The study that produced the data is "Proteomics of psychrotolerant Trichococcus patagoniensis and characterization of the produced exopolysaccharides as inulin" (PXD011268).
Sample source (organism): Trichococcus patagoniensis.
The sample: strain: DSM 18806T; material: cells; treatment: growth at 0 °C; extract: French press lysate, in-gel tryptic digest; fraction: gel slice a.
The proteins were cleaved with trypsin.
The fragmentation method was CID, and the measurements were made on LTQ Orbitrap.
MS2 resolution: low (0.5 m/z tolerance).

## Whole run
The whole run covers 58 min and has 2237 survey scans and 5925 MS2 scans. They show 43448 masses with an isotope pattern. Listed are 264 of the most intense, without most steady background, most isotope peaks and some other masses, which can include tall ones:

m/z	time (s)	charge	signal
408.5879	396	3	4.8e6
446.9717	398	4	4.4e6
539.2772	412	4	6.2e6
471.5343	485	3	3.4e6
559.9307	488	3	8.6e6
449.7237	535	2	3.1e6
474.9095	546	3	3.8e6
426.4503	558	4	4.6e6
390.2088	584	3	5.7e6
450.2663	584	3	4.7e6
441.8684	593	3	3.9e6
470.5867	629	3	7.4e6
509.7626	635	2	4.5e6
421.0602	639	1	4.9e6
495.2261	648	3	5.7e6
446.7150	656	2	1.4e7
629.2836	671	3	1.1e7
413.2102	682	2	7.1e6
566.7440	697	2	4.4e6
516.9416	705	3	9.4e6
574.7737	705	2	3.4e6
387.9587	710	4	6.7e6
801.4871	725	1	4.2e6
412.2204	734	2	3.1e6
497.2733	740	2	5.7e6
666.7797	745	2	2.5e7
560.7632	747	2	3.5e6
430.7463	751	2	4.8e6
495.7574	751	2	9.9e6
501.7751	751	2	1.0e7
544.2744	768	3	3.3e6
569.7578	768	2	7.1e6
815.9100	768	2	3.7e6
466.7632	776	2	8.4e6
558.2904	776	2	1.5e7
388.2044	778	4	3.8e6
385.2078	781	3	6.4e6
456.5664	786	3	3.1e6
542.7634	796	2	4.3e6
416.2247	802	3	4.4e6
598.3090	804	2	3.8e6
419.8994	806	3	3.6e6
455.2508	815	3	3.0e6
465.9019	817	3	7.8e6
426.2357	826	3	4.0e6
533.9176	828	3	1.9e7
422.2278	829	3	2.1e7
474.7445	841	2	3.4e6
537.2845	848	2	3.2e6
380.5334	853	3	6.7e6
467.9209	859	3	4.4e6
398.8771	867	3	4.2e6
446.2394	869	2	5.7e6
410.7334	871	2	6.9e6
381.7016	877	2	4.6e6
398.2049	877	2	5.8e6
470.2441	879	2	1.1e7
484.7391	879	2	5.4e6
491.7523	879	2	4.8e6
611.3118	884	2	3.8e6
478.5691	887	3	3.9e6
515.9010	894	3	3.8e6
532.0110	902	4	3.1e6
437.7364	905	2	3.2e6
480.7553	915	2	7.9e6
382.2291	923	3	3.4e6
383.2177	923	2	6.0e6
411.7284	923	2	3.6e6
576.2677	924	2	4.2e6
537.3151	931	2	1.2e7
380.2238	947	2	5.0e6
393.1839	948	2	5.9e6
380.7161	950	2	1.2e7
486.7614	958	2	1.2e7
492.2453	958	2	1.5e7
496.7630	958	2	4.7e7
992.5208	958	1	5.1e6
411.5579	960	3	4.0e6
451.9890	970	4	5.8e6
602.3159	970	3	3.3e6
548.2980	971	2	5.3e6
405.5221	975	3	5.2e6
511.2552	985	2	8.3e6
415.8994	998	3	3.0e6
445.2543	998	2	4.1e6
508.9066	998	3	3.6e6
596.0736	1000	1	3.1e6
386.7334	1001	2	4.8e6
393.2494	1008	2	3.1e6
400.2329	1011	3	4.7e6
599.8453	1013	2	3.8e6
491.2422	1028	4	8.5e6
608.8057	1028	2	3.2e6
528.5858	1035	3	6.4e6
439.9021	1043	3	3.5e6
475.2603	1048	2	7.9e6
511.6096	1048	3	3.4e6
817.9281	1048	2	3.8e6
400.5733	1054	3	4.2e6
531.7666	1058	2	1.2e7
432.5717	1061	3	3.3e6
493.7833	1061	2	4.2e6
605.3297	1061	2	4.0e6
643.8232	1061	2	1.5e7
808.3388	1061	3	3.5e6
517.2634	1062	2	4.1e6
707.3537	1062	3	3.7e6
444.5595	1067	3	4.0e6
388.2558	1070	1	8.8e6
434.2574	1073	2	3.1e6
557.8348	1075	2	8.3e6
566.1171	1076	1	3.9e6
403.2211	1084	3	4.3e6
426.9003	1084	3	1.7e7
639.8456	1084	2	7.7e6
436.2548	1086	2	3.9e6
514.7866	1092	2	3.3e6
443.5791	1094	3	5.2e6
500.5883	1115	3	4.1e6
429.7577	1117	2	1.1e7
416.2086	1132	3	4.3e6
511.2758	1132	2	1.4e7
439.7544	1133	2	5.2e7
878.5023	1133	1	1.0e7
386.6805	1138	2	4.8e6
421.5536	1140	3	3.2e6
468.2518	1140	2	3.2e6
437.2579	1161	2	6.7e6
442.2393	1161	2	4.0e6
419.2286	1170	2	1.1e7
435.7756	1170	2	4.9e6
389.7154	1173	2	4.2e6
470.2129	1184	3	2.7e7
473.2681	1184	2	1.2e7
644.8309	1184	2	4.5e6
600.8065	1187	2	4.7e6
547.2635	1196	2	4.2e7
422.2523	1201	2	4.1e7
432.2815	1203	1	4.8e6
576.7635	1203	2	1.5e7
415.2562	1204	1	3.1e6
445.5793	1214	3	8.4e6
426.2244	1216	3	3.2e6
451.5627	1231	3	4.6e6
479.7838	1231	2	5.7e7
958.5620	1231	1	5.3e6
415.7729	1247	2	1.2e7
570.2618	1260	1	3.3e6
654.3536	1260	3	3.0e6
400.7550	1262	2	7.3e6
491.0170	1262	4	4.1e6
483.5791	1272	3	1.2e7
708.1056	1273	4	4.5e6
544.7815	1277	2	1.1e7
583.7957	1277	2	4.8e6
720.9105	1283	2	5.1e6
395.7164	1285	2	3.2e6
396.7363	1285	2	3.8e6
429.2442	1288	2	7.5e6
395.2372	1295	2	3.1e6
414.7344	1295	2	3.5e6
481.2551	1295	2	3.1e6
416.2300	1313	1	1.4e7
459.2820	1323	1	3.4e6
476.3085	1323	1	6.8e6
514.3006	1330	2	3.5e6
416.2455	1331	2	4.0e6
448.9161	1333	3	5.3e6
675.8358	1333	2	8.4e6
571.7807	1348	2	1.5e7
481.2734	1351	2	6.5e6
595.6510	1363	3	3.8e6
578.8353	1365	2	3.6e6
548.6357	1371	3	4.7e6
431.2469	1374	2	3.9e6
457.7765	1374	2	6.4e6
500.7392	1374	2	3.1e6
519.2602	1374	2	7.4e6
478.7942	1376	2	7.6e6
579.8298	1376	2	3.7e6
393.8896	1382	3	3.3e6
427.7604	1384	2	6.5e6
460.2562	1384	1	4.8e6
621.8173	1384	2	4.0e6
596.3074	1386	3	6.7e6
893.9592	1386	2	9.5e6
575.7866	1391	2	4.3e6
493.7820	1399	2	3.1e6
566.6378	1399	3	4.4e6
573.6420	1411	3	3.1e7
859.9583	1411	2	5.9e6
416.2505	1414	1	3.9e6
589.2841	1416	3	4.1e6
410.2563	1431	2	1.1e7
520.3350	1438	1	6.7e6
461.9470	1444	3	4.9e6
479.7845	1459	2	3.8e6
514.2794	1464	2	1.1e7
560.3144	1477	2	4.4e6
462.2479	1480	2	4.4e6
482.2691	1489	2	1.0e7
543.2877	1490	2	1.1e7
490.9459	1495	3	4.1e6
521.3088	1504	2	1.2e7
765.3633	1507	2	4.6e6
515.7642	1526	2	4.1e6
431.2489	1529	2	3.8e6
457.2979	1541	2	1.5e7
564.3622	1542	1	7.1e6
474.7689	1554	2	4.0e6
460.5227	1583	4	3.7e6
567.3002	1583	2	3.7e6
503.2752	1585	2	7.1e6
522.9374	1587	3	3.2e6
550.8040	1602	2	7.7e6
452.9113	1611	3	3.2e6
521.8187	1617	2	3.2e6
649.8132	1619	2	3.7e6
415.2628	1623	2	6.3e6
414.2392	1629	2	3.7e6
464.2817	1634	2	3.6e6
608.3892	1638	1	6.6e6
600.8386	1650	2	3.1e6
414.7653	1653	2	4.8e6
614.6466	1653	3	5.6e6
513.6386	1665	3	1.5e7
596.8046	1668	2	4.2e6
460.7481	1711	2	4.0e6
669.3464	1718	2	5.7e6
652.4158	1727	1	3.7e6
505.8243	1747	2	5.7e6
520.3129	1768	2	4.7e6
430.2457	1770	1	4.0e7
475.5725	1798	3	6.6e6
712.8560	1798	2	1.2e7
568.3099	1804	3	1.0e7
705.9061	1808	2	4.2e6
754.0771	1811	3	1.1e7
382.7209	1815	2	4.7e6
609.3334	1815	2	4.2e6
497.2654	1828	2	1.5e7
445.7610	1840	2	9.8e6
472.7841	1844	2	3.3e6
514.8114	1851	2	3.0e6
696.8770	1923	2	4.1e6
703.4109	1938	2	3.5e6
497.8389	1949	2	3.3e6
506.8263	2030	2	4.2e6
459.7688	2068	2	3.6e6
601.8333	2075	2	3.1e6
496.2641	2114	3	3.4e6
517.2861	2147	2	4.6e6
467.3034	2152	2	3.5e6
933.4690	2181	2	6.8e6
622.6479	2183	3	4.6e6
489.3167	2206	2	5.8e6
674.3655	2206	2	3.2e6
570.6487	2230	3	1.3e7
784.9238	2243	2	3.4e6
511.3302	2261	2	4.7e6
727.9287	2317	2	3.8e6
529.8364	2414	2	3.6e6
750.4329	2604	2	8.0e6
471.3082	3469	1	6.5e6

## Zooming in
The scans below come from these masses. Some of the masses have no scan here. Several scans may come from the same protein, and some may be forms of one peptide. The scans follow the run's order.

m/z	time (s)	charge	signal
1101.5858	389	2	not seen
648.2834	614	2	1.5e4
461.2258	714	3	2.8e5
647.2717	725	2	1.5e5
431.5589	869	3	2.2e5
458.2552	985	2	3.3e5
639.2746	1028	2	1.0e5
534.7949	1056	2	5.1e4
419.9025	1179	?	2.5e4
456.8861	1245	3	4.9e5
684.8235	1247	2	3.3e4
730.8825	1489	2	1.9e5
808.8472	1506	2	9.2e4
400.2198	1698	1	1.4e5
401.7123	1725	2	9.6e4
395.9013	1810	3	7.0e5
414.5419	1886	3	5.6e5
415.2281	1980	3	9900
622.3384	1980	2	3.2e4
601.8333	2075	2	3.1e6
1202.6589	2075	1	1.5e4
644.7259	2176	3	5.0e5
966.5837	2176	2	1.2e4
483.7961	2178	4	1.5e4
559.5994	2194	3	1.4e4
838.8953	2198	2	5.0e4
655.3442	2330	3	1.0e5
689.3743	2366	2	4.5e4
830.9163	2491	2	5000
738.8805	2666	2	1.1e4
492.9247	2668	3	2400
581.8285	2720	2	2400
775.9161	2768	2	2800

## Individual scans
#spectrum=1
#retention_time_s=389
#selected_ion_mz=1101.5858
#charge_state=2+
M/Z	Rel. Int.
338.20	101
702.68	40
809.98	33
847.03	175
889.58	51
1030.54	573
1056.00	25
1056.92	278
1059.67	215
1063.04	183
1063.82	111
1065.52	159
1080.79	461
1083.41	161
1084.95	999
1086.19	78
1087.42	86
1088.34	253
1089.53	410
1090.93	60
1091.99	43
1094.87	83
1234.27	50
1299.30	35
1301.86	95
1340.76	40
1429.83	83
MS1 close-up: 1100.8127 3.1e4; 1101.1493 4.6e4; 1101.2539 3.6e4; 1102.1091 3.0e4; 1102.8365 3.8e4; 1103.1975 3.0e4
Possible identities: none found

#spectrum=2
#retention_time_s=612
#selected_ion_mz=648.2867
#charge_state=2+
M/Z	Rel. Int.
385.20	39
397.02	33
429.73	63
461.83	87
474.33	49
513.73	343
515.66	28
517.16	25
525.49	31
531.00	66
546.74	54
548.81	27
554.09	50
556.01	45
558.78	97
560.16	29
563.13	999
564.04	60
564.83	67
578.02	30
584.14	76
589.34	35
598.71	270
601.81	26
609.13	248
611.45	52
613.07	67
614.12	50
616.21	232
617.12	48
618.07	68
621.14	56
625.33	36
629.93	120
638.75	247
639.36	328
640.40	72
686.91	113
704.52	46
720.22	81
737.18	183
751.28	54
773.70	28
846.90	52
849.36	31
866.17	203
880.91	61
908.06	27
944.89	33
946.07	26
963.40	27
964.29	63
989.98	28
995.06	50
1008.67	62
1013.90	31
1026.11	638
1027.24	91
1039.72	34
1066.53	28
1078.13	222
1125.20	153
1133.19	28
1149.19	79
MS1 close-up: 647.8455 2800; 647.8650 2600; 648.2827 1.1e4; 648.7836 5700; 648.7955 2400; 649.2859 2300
Possible identities:
1. VAVC(+57.02)EQM(+15.99)EDAK: secure
Peak annotations: y4 461.83 | y8++ 513.73 | b5 558.78 | y9++ 563.13 | y10++ 598.71 | y5 609.13 | parent-H2O++ 639.36 | b6 686.91 | y6 737.18 | y7 866.17 | y8 1026.11 | y8 isotope 1027.24 | b9 1078.13 | y9 1125.20 | b10 1149.19

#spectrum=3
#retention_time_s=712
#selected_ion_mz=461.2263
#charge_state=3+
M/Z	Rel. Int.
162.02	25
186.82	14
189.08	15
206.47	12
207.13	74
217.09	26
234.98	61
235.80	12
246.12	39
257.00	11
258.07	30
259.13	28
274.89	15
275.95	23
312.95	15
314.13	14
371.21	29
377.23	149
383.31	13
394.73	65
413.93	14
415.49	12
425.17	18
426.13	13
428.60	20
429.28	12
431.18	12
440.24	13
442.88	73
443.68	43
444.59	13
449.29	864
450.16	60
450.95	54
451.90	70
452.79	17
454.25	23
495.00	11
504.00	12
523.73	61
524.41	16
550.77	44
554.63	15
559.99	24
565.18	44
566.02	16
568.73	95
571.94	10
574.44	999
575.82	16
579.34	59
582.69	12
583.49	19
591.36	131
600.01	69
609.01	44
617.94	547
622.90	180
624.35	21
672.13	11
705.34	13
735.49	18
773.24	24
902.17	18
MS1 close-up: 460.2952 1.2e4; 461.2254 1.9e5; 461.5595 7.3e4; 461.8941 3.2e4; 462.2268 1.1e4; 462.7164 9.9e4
Possible identities:
1. FSTEEQREEVK: probable
Peak annotations: a2 207.13 | b2-H2O 217.09 | b2 234.98 | y2 246.12 | y9-H2O+++ 377.23 | y6++ 394.73 | y8++ 523.73 | b9++ 568.73 | y9++ 574.44 | y10++ 617.94

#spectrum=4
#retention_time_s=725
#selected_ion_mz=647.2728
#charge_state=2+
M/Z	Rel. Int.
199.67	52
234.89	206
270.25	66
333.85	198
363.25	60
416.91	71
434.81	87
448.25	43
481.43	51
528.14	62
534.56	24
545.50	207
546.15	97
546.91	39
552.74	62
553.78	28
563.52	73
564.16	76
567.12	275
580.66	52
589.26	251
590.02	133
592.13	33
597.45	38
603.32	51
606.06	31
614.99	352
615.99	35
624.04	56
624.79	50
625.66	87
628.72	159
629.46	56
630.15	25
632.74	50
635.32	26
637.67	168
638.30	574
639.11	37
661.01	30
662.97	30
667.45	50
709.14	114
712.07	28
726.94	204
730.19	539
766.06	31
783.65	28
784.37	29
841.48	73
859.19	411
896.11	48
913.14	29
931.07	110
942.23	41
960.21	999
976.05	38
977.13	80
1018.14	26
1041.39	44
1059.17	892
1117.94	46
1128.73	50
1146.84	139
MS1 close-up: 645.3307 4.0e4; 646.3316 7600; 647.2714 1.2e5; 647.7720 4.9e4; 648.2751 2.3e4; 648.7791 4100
Possible identities:
1. SM(+15.99)VTEYGM(+15.99)SEK: secure
Peak annotations: b2 234.89 | b3 333.85 | b4-H2O 416.91 | b4 434.81 | b5-H2O 546.15 | b5 564.16 | y5 567.12 | parent-H2O++ 638.30 | b6-H2O 709.14 | y6-H2O 712.07 | b6 726.94 | y6 730.19 | b7-H2O 766.06 | y7 859.19 | b8-H2O 913.14 | b8 931.07 | y8-H2O 942.23 | y8 960.21 | b9 1018.14 | y9-H2O 1041.39 | y9 1059.17

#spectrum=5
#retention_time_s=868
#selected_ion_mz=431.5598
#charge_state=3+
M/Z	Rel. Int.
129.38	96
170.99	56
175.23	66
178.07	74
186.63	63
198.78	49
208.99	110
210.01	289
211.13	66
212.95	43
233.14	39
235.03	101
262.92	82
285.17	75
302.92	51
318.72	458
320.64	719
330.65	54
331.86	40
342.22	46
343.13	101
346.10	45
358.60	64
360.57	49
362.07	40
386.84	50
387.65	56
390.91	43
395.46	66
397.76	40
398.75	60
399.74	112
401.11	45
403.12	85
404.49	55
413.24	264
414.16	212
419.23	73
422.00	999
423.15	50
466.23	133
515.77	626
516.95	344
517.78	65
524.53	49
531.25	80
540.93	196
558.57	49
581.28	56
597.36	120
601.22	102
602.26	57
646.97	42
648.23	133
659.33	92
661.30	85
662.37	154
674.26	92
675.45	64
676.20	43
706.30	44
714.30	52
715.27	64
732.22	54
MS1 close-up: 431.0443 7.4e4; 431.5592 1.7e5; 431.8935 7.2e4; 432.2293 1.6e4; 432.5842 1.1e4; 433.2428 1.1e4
Possible identities: no peptide assigned

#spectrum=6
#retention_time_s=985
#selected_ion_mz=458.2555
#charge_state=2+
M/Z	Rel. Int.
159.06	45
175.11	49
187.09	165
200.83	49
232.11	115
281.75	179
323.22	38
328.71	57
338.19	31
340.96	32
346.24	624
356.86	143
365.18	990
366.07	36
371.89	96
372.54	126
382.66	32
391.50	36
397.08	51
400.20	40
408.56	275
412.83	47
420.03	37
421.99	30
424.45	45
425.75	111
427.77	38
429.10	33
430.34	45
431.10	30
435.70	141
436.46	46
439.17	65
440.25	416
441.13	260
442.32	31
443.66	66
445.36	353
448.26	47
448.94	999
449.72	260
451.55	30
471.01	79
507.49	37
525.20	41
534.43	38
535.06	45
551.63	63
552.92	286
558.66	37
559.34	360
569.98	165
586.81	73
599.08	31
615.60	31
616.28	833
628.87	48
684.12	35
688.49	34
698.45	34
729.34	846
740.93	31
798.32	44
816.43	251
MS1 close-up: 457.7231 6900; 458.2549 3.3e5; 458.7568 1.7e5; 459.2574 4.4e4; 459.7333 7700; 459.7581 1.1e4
Possible identities:
1. VSLGNVNGR: secure
Peak annotations: a2 159.06 | y1 175.11 | b2 187.09 | y2 232.11 | y3 346.24 | y7++ 365.18 | y8++ 408.56 | y4 445.36 | parent-H2O++ 448.94 | y5 559.34 | y6 616.28 | y7 729.34 | y8-H2O 798.32 | y8 816.43

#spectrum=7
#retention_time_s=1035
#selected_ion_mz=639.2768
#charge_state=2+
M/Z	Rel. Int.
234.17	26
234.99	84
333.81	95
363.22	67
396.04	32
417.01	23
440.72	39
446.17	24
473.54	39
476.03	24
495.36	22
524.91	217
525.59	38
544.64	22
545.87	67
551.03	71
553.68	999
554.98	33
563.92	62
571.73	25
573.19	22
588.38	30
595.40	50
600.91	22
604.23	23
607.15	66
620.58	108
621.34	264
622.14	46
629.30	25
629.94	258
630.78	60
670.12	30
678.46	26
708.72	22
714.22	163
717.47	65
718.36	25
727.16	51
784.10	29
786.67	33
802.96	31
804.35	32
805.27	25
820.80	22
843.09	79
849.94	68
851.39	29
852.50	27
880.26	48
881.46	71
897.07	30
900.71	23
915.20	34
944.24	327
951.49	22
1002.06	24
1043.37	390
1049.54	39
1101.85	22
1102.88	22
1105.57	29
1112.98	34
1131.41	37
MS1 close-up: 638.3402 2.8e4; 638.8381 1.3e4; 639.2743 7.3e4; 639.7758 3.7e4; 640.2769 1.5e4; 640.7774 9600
Compared with scan 4, the neutral mass is about 15.99 Da lighter. Shared peaks include that scan's b2, b3 and b6. Shifted by that mass: scan 4's b8 to 915.20, y5 to 551.03, y6 to 714.22, y7 to 843.09, y8 to 944.24.
Possible identities:
1. SM(+15.99)VTEYGMSEK: secure
Peak annotations: b2 234.99 | b3 333.81 | y3 363.22 | b4-H2O 417.01 | y4-H2O 476.03 | y5 551.03 | parent-H2O++ 629.94 | y6 714.22 | b6 727.16 | b7 784.10 | y7 843.09 | b8 915.20 | y8 944.24 | y9 1043.37 | b10 1131.41

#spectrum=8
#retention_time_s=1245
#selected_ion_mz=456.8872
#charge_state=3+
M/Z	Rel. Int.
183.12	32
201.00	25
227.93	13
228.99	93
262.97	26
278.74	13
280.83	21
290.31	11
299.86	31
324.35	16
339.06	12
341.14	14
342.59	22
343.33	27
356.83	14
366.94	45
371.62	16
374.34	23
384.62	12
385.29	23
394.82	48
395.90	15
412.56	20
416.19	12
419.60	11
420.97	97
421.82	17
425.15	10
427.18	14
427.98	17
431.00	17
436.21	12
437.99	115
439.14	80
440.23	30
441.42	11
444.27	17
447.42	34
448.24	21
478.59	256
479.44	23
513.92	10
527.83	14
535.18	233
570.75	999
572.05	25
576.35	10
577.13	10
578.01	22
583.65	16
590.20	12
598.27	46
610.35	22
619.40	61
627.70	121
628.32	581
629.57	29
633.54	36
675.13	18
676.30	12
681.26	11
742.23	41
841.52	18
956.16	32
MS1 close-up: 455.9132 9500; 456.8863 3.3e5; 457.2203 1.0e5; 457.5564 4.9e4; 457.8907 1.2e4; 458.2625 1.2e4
Possible identities:
1. IDALDVDEAHDR: secure
Peak annotations: a2 201.00 | b2 228.99 | b3 299.86 | y7++ 420.97 | y8++ 478.59 | y9++ 535.18 | y10++ 570.75 | y11++ 628.32 | y8 956.16

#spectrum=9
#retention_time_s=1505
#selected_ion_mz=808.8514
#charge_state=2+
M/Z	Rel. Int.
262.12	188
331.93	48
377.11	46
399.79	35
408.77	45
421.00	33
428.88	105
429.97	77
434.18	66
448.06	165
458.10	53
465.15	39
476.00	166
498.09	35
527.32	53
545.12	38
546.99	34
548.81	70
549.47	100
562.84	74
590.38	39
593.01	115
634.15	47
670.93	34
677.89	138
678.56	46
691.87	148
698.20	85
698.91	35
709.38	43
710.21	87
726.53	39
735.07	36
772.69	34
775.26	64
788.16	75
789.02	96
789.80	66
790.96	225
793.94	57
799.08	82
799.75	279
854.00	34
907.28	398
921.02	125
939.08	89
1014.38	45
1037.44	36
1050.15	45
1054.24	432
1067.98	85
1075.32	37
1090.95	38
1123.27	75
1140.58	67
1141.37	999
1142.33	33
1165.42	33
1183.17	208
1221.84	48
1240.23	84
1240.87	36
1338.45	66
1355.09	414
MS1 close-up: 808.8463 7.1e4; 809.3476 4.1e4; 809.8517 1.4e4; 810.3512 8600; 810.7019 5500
Possible identities:
1. FGGDVSFTQEDGDSR: secure
Peak annotations: y2 or b3 262.12 | a5 448.06 | b5-H2O 458.10 | b5 476.00 | b6-H2O 545.12 | y5 548.81 | y6 677.89 | b7-H2O 691.87 | b7 710.21 | y14++ 735.07 | y7-H2O 788.16 | y7-NH3 789.02 | parent-H2O++ 799.75 | y8 907.28 | b9-H2O 921.02 | b9 939.08 | b10-H2O 1050.15 | y9 1054.24 | y10-H2O 1123.27 | y10 1141.37 | y10 isotope 1142.33 | b11 1183.17 | y11 or b12 1240.23 | y12 or b13 1355.09

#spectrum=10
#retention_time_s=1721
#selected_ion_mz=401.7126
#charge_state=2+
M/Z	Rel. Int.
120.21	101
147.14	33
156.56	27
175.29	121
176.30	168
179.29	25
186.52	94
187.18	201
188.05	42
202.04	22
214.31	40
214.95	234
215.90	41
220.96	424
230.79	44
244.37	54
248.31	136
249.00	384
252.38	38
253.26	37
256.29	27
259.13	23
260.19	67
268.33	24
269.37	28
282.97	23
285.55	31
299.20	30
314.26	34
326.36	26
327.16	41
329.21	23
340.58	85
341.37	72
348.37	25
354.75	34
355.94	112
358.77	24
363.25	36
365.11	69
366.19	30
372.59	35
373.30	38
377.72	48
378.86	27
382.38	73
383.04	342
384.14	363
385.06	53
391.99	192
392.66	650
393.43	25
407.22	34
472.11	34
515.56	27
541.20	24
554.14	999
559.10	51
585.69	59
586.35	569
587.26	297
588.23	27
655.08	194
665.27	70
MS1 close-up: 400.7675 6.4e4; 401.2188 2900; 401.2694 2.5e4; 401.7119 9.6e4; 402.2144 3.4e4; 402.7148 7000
Possible identities: not identified

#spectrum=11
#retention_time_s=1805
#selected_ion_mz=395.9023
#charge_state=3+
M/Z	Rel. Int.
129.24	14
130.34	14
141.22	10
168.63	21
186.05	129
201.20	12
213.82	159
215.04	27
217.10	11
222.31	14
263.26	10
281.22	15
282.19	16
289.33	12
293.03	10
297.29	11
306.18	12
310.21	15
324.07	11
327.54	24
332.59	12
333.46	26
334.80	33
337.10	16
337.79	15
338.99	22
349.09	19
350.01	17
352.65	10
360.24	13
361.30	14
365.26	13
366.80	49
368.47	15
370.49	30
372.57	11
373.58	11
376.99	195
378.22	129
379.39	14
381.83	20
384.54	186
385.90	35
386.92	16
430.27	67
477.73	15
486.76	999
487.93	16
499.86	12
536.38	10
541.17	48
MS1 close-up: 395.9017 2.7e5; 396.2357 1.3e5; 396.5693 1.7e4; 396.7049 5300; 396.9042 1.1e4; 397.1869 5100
Possible identities:
1. NVLDKLEQVK: uncertain
Peak annotations: a2 186.05 | b2 213.82 | y7++ 430.27 | y8++ 486.76

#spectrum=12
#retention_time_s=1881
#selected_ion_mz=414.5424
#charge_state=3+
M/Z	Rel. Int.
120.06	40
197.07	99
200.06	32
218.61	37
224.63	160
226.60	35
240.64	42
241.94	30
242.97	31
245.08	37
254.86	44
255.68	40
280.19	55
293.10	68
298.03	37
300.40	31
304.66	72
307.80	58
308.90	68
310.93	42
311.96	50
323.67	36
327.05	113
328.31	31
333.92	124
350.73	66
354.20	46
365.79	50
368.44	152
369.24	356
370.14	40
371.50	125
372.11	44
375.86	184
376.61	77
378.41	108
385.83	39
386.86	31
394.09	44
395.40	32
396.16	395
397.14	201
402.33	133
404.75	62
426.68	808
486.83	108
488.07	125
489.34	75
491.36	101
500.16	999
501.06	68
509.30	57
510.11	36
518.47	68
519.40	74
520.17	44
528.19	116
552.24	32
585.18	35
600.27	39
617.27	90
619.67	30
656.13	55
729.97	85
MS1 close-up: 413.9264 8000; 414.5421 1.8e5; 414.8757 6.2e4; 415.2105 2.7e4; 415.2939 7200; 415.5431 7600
Possible identities:
1. LFEDLNYEAK: probable
Peak annotations: immonium F 120.06 | y6++ 369.24 | y7++ 426.68 | y8++ 491.36

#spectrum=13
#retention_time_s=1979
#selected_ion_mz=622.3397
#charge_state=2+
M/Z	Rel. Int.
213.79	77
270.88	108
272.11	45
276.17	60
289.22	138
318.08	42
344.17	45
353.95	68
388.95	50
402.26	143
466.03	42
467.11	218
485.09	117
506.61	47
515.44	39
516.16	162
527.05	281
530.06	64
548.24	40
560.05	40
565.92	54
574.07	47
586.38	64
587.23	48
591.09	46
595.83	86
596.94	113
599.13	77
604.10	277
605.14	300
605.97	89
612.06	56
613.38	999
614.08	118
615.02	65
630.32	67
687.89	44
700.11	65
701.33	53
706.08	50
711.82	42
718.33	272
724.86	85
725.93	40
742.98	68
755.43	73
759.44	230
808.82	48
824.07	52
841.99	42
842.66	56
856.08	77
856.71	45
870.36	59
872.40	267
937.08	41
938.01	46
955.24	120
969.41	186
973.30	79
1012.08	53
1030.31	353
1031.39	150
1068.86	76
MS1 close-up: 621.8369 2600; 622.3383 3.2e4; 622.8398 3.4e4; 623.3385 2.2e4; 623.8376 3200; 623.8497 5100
Possible identities:
1. NVGTIEEVLNR: secure
Peak annotations: b2 213.79 | b3 270.88 | y2 289.22 | b4-H2O 353.95 | y3 402.26 | b5-H2O 467.11 | b5 485.09 | b6-NH3 596.94 | y5-H2O 612.06 | parent-H2O++ 613.38 | b6 614.08 | y6 759.44 | b8-H2O 824.07 | y7 872.40 | b9 955.24 | y8 973.30 | y9 1030.31 | y9 isotope 1031.39

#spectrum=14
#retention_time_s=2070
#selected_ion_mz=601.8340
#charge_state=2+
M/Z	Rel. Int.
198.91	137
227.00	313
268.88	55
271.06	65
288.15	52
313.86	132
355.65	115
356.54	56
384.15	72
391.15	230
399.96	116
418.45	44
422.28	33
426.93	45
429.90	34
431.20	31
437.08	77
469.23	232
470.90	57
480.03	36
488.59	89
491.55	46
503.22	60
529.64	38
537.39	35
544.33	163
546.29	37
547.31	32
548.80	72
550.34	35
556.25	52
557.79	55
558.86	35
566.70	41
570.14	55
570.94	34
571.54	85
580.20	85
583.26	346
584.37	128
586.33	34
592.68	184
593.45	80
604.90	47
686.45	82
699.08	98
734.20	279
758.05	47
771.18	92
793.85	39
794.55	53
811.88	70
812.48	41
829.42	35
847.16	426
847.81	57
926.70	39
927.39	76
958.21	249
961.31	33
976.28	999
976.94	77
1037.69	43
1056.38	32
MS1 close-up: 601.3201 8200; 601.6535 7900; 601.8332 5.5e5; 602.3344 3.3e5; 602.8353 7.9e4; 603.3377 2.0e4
Possible identities:
1. LLELETLDEK: secure
Peak annotations: a2 198.91 | b2 227.00 | y3 391.15 | b4 469.23 | y8++ 488.59 | b5-H2O 580.20 | parent-H2O++ 592.68 | b6 699.08 | y6 734.20 | b7 812.48 | y7-H2O 829.42 | y7 847.16 | b8 927.39 | y8-H2O 958.21 | y8 976.28 | b9 1056.38

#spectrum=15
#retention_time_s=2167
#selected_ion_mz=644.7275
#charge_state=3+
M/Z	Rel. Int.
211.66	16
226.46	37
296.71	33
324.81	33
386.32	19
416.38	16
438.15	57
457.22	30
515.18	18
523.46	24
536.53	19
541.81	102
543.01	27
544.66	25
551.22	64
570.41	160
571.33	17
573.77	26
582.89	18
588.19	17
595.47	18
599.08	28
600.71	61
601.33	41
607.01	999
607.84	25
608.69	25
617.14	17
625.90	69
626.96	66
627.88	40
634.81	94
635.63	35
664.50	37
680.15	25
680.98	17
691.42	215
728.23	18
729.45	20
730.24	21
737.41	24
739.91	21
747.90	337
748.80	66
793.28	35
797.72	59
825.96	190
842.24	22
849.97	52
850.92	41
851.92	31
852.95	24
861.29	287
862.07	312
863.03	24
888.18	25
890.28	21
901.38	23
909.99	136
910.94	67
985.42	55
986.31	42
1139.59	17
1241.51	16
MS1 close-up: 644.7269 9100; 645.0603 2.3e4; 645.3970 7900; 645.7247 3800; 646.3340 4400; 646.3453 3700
Possible identities:
1. IPAGVLLEGPPGTGKTLLAK: secure
Peak annotations: b5 438.15 | y11++ 541.81 | y12++ 570.41 | y19+++ 607.01 | y13++ 634.81 | b7 664.50 | y14++ 691.42 | y7 730.24 | y15++ 747.90 | b8 793.28 | y17++ 825.96 | y18++ 861.29 | y19++ 909.99 | y10 985.42 | y10 isotope 986.31 | y12 1139.59

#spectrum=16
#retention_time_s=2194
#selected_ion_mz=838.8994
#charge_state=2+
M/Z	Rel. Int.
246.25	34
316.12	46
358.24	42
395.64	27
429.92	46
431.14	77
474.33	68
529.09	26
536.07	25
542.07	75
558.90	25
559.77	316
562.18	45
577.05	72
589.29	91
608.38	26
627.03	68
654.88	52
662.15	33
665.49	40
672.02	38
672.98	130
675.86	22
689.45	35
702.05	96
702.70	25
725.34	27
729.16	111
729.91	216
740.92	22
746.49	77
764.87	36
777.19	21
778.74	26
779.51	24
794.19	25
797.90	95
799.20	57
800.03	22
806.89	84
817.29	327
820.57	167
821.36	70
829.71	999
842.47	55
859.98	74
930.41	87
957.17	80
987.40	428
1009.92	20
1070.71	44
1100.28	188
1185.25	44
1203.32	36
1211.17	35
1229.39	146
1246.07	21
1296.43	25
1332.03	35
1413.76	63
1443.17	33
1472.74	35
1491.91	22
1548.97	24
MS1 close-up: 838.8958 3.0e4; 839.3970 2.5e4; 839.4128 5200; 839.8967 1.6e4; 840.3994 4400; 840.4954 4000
Possible identities:
1. QGM(+15.99)DELGLDLDEVAR: secure
Peak annotations: b3-NH3 316.12 | b4-H2O 429.92 | b4-NH3 431.14 | y4 474.33 | b5 577.05 | y5 589.29 | a6 662.15 | b6-H2O 672.02 | y12++ or b6-NH3 672.98 | y6 702.05 | b7-H2O 729.16 | y7-H2O 799.20 | y7-H2O isotope 800.03 | y7 817.29 | parent-H2O++ 829.71 | y8 930.41 | b9-H2O 957.17 | y9 987.40 | y10 1100.28 | b11-H2O 1185.25 | b11 1203.32 | y11 1229.39

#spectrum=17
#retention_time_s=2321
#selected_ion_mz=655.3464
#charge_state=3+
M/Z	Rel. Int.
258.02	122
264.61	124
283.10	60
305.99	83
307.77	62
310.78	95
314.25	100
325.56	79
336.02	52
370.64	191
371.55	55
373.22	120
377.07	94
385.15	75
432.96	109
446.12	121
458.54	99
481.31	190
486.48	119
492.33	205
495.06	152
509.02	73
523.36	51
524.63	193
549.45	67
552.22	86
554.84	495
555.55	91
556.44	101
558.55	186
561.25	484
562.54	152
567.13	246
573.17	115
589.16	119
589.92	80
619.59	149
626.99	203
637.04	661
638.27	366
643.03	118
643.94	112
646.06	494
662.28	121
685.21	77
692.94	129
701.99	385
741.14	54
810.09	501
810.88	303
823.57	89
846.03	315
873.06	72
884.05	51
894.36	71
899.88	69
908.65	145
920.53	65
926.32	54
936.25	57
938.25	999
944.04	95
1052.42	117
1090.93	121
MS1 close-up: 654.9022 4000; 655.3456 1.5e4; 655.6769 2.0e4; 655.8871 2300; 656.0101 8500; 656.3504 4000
Possible identities: not identified

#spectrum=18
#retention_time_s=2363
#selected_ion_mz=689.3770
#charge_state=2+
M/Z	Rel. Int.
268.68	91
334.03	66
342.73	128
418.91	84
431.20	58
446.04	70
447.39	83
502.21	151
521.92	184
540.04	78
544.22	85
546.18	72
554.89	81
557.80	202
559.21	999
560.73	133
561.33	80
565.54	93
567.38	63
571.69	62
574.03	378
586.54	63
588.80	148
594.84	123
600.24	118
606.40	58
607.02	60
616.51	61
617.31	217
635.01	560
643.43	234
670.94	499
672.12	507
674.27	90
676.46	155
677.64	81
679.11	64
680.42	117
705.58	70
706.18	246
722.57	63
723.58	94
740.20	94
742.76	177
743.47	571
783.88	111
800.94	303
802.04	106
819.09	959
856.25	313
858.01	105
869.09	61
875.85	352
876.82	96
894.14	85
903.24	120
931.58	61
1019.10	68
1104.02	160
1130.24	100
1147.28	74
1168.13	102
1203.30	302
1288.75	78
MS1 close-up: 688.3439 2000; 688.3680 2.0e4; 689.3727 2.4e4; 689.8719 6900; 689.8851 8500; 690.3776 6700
Possible identities:
1. TEQYIALGDLVR: secure
Peak annotations: y4 502.21 | b4 521.92 | y5 559.21 | y10++ 574.03 | a5 607.02 | b5 635.01 | y6 672.12 | parent-H2O++ 680.42 | b6 706.18 | y7 743.47 | b7 819.09 | y8 856.25 | y10 1147.28 | b11 1203.30

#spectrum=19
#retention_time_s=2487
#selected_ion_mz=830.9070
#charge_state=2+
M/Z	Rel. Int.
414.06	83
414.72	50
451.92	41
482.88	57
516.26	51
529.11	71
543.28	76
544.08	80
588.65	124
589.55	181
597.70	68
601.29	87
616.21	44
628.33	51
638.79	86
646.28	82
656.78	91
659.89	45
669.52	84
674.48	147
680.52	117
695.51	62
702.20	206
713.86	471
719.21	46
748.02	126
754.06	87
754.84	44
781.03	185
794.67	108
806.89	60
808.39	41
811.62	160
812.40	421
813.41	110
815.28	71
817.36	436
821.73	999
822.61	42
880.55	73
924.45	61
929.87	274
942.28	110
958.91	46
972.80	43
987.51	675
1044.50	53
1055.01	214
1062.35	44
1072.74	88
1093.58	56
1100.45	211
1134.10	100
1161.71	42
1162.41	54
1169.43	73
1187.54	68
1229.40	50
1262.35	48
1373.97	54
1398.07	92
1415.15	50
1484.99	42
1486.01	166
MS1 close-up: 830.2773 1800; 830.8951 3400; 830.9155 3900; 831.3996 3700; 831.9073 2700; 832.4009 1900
Relative to scan 16, the neutral mass is about 15.98 Da lighter. The peaks in common include scan 16's y5, y6, y7, y9 and y10. Shifted by that mass: scan 16's b11 to 1187.54.
Possible identities:
1. QGMDELGLDLDEVAR: probable
Peak annotations: b4-H2O 414.06 | b5-H2O 543.28 | b5-NH3 544.08 | y5 589.55 | a6 646.28 | b6 674.48 | y6 702.20 | y7 817.36 | parent-H2O++ 821.73 | b9-NH3 942.28 | y9 987.51 | a10 1044.50 | b10 1072.74 | y10 1100.45 | b11-H2O 1169.43 | b11 1187.54

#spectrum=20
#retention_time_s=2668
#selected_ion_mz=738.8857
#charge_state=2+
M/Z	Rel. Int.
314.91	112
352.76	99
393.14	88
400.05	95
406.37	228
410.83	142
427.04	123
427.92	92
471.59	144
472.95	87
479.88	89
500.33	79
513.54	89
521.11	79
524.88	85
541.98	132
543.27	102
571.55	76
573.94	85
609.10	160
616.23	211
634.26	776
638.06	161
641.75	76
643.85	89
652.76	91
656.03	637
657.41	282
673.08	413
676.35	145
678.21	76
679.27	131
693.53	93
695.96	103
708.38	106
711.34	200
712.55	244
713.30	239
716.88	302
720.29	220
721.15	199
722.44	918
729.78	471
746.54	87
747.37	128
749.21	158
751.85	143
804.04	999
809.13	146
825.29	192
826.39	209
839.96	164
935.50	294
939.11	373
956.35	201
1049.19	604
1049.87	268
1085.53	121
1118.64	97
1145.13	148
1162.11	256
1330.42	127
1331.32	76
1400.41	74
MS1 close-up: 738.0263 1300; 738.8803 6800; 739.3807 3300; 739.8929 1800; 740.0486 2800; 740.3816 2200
Possible identities:
1. SNLLNMGILDC(+57.02)VK: secure
Peak annotations: b3 314.91 | a4 400.05 | y4 521.11 | b5 541.98 | y5-H2O 616.23 | y5 634.26 | b6 673.08 | b7-NH3 713.30 | parent-H2O++ 729.78 | y6 747.37 | y7 804.04 | b8-H2O 825.29 | b8-NH3 826.39 | y8 935.50 | b9 956.35 | y9 1049.19 | b12 1330.42 | b12 isotope 1331.32

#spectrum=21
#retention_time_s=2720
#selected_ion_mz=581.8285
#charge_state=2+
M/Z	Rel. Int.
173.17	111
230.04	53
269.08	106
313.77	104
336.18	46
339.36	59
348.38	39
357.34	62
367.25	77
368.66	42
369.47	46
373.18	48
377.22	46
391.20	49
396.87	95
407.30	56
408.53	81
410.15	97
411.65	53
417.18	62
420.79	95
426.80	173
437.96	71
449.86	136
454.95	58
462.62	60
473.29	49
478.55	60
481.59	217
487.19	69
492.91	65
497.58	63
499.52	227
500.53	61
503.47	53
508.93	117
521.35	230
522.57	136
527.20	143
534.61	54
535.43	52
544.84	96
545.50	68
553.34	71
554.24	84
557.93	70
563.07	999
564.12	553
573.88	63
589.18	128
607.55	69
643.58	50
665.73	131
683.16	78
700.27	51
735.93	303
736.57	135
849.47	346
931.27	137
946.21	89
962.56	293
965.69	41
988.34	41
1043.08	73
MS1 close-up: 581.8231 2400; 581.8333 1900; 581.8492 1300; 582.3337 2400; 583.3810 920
Possible identities:
1. SLILFDEIGR: favoured
Peak annotations: y6++ 368.66 | y8++ 481.59 | y5 589.18 | y6 735.93 | y7 849.47 | b8 931.27 | y8 962.56 | b9 988.34

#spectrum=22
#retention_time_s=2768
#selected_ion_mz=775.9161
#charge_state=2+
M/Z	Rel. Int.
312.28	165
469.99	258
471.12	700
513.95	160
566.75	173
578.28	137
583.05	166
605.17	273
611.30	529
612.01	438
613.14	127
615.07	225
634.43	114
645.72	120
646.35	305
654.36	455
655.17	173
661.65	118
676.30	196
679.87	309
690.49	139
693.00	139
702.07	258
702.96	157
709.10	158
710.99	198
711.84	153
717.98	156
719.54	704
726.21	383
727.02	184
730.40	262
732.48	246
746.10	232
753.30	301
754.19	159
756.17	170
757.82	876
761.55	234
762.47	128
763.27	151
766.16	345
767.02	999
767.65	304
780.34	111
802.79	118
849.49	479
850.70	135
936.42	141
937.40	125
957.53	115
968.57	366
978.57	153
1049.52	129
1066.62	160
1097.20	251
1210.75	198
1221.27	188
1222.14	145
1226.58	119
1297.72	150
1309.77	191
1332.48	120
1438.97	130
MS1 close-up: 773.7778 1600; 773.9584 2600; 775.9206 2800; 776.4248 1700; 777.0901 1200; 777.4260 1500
Possible identities: unidentified

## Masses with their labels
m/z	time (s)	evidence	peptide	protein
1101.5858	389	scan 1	unknown	-
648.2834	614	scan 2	VAVC(+57.02)EQM(+15.99)EDAK	mutS
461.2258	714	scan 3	FSTEEQREEVK	Alpha-1,4 glucan phosphorylase (A0A2T5IN29)
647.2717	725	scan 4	SM(+15.99)VTEYGM(+15.99)SEK	ftsH
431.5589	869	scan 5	unknown	-
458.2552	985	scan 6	VSLGNVNGR	mutS
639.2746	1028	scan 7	SM(+15.99)VTEYGMSEK	ftsH
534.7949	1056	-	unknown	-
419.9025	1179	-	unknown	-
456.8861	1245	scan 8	IDALDVDEAHDR	ftsH
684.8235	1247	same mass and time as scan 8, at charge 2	IDALDVDEAHDR	ftsH
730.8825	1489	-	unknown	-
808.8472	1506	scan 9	FGGDVSFTQEDGDSR	Alpha-1,4 glucan phosphorylase (A0A2T5IN29)
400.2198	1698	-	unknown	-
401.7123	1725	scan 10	unknown	-
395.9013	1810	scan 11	NVLDKLEQVK (only a guess)	Alpha-1,4 glucan phosphorylase (A0A2T5IN29), if the peptide is right
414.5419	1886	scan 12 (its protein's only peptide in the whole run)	LFEDLNYEAK	Pseudouridine synthase (A0A2T5IEI8) (rests on one peptide)
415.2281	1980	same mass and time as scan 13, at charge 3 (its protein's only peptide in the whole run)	NVGTIEEVLNR	atpD (rests on one peptide)
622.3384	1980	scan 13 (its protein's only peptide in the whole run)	NVGTIEEVLNR	atpD (rests on one peptide)
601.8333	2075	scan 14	LLELETLDEK	ftsH
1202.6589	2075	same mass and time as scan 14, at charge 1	LLELETLDEK	ftsH
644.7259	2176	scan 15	IPAGVLLEGPPGTGKTLLAK	ftsH
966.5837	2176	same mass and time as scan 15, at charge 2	IPAGVLLEGPPGTGKTLLAK	ftsH
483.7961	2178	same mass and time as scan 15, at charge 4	IPAGVLLEGPPGTGKTLLAK	ftsH
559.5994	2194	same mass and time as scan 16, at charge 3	QGM(+15.99)DELGLDLDEVAR	Alpha-1,4 glucan phosphorylase (A0A2T5IN29)
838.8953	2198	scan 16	QGM(+15.99)DELGLDLDEVAR	Alpha-1,4 glucan phosphorylase (A0A2T5IN29)
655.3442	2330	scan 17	unknown	-
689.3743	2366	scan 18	TEQYIALGDLVR	Alpha-1,4 glucan phosphorylase (A0A2T5IN29)
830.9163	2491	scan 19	QGMDELGLDLDEVAR	Alpha-1,4 glucan phosphorylase (A0A2T5IN29)
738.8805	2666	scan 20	SNLLNMGILDC(+57.02)VK	Alpha-1,4 glucan phosphorylase (A0A2T5IN29)
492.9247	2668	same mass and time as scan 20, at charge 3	SNLLNMGILDC(+57.02)VK	Alpha-1,4 glucan phosphorylase (A0A2T5IN29)
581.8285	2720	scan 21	SLILFDEIGR (uncertain)	mutS, if the peptide is right
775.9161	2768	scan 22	unknown	-

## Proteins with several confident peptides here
- Scans 2 and 6: 2 peptides of DNA mismatch repair protein MutS (mutS, A0A2T5ILG9). These scans cover residues 87-97 and 348-356 of its 863 residues. Scan 21 may belong here too.
- Scans 3, 9, 16, 18, 19 and 20: 5 peptides of Alpha-1,4 glucan phosphorylase (C8U37_105122, A0A2T5IN29). These scans cover residues 30-41, 78-105, 183-197 and 243-253 of its 799 residues. Scan 11 may belong here too.
- Scans 4, 7, 8, 14 and 15: 4 peptides of ATP-dependent zinc metalloprotease FtsH (ftsH, A0A2T5IPB1). These scans cover residues 223-242, 419-430, 539-549 and 614-623 of its 703 residues.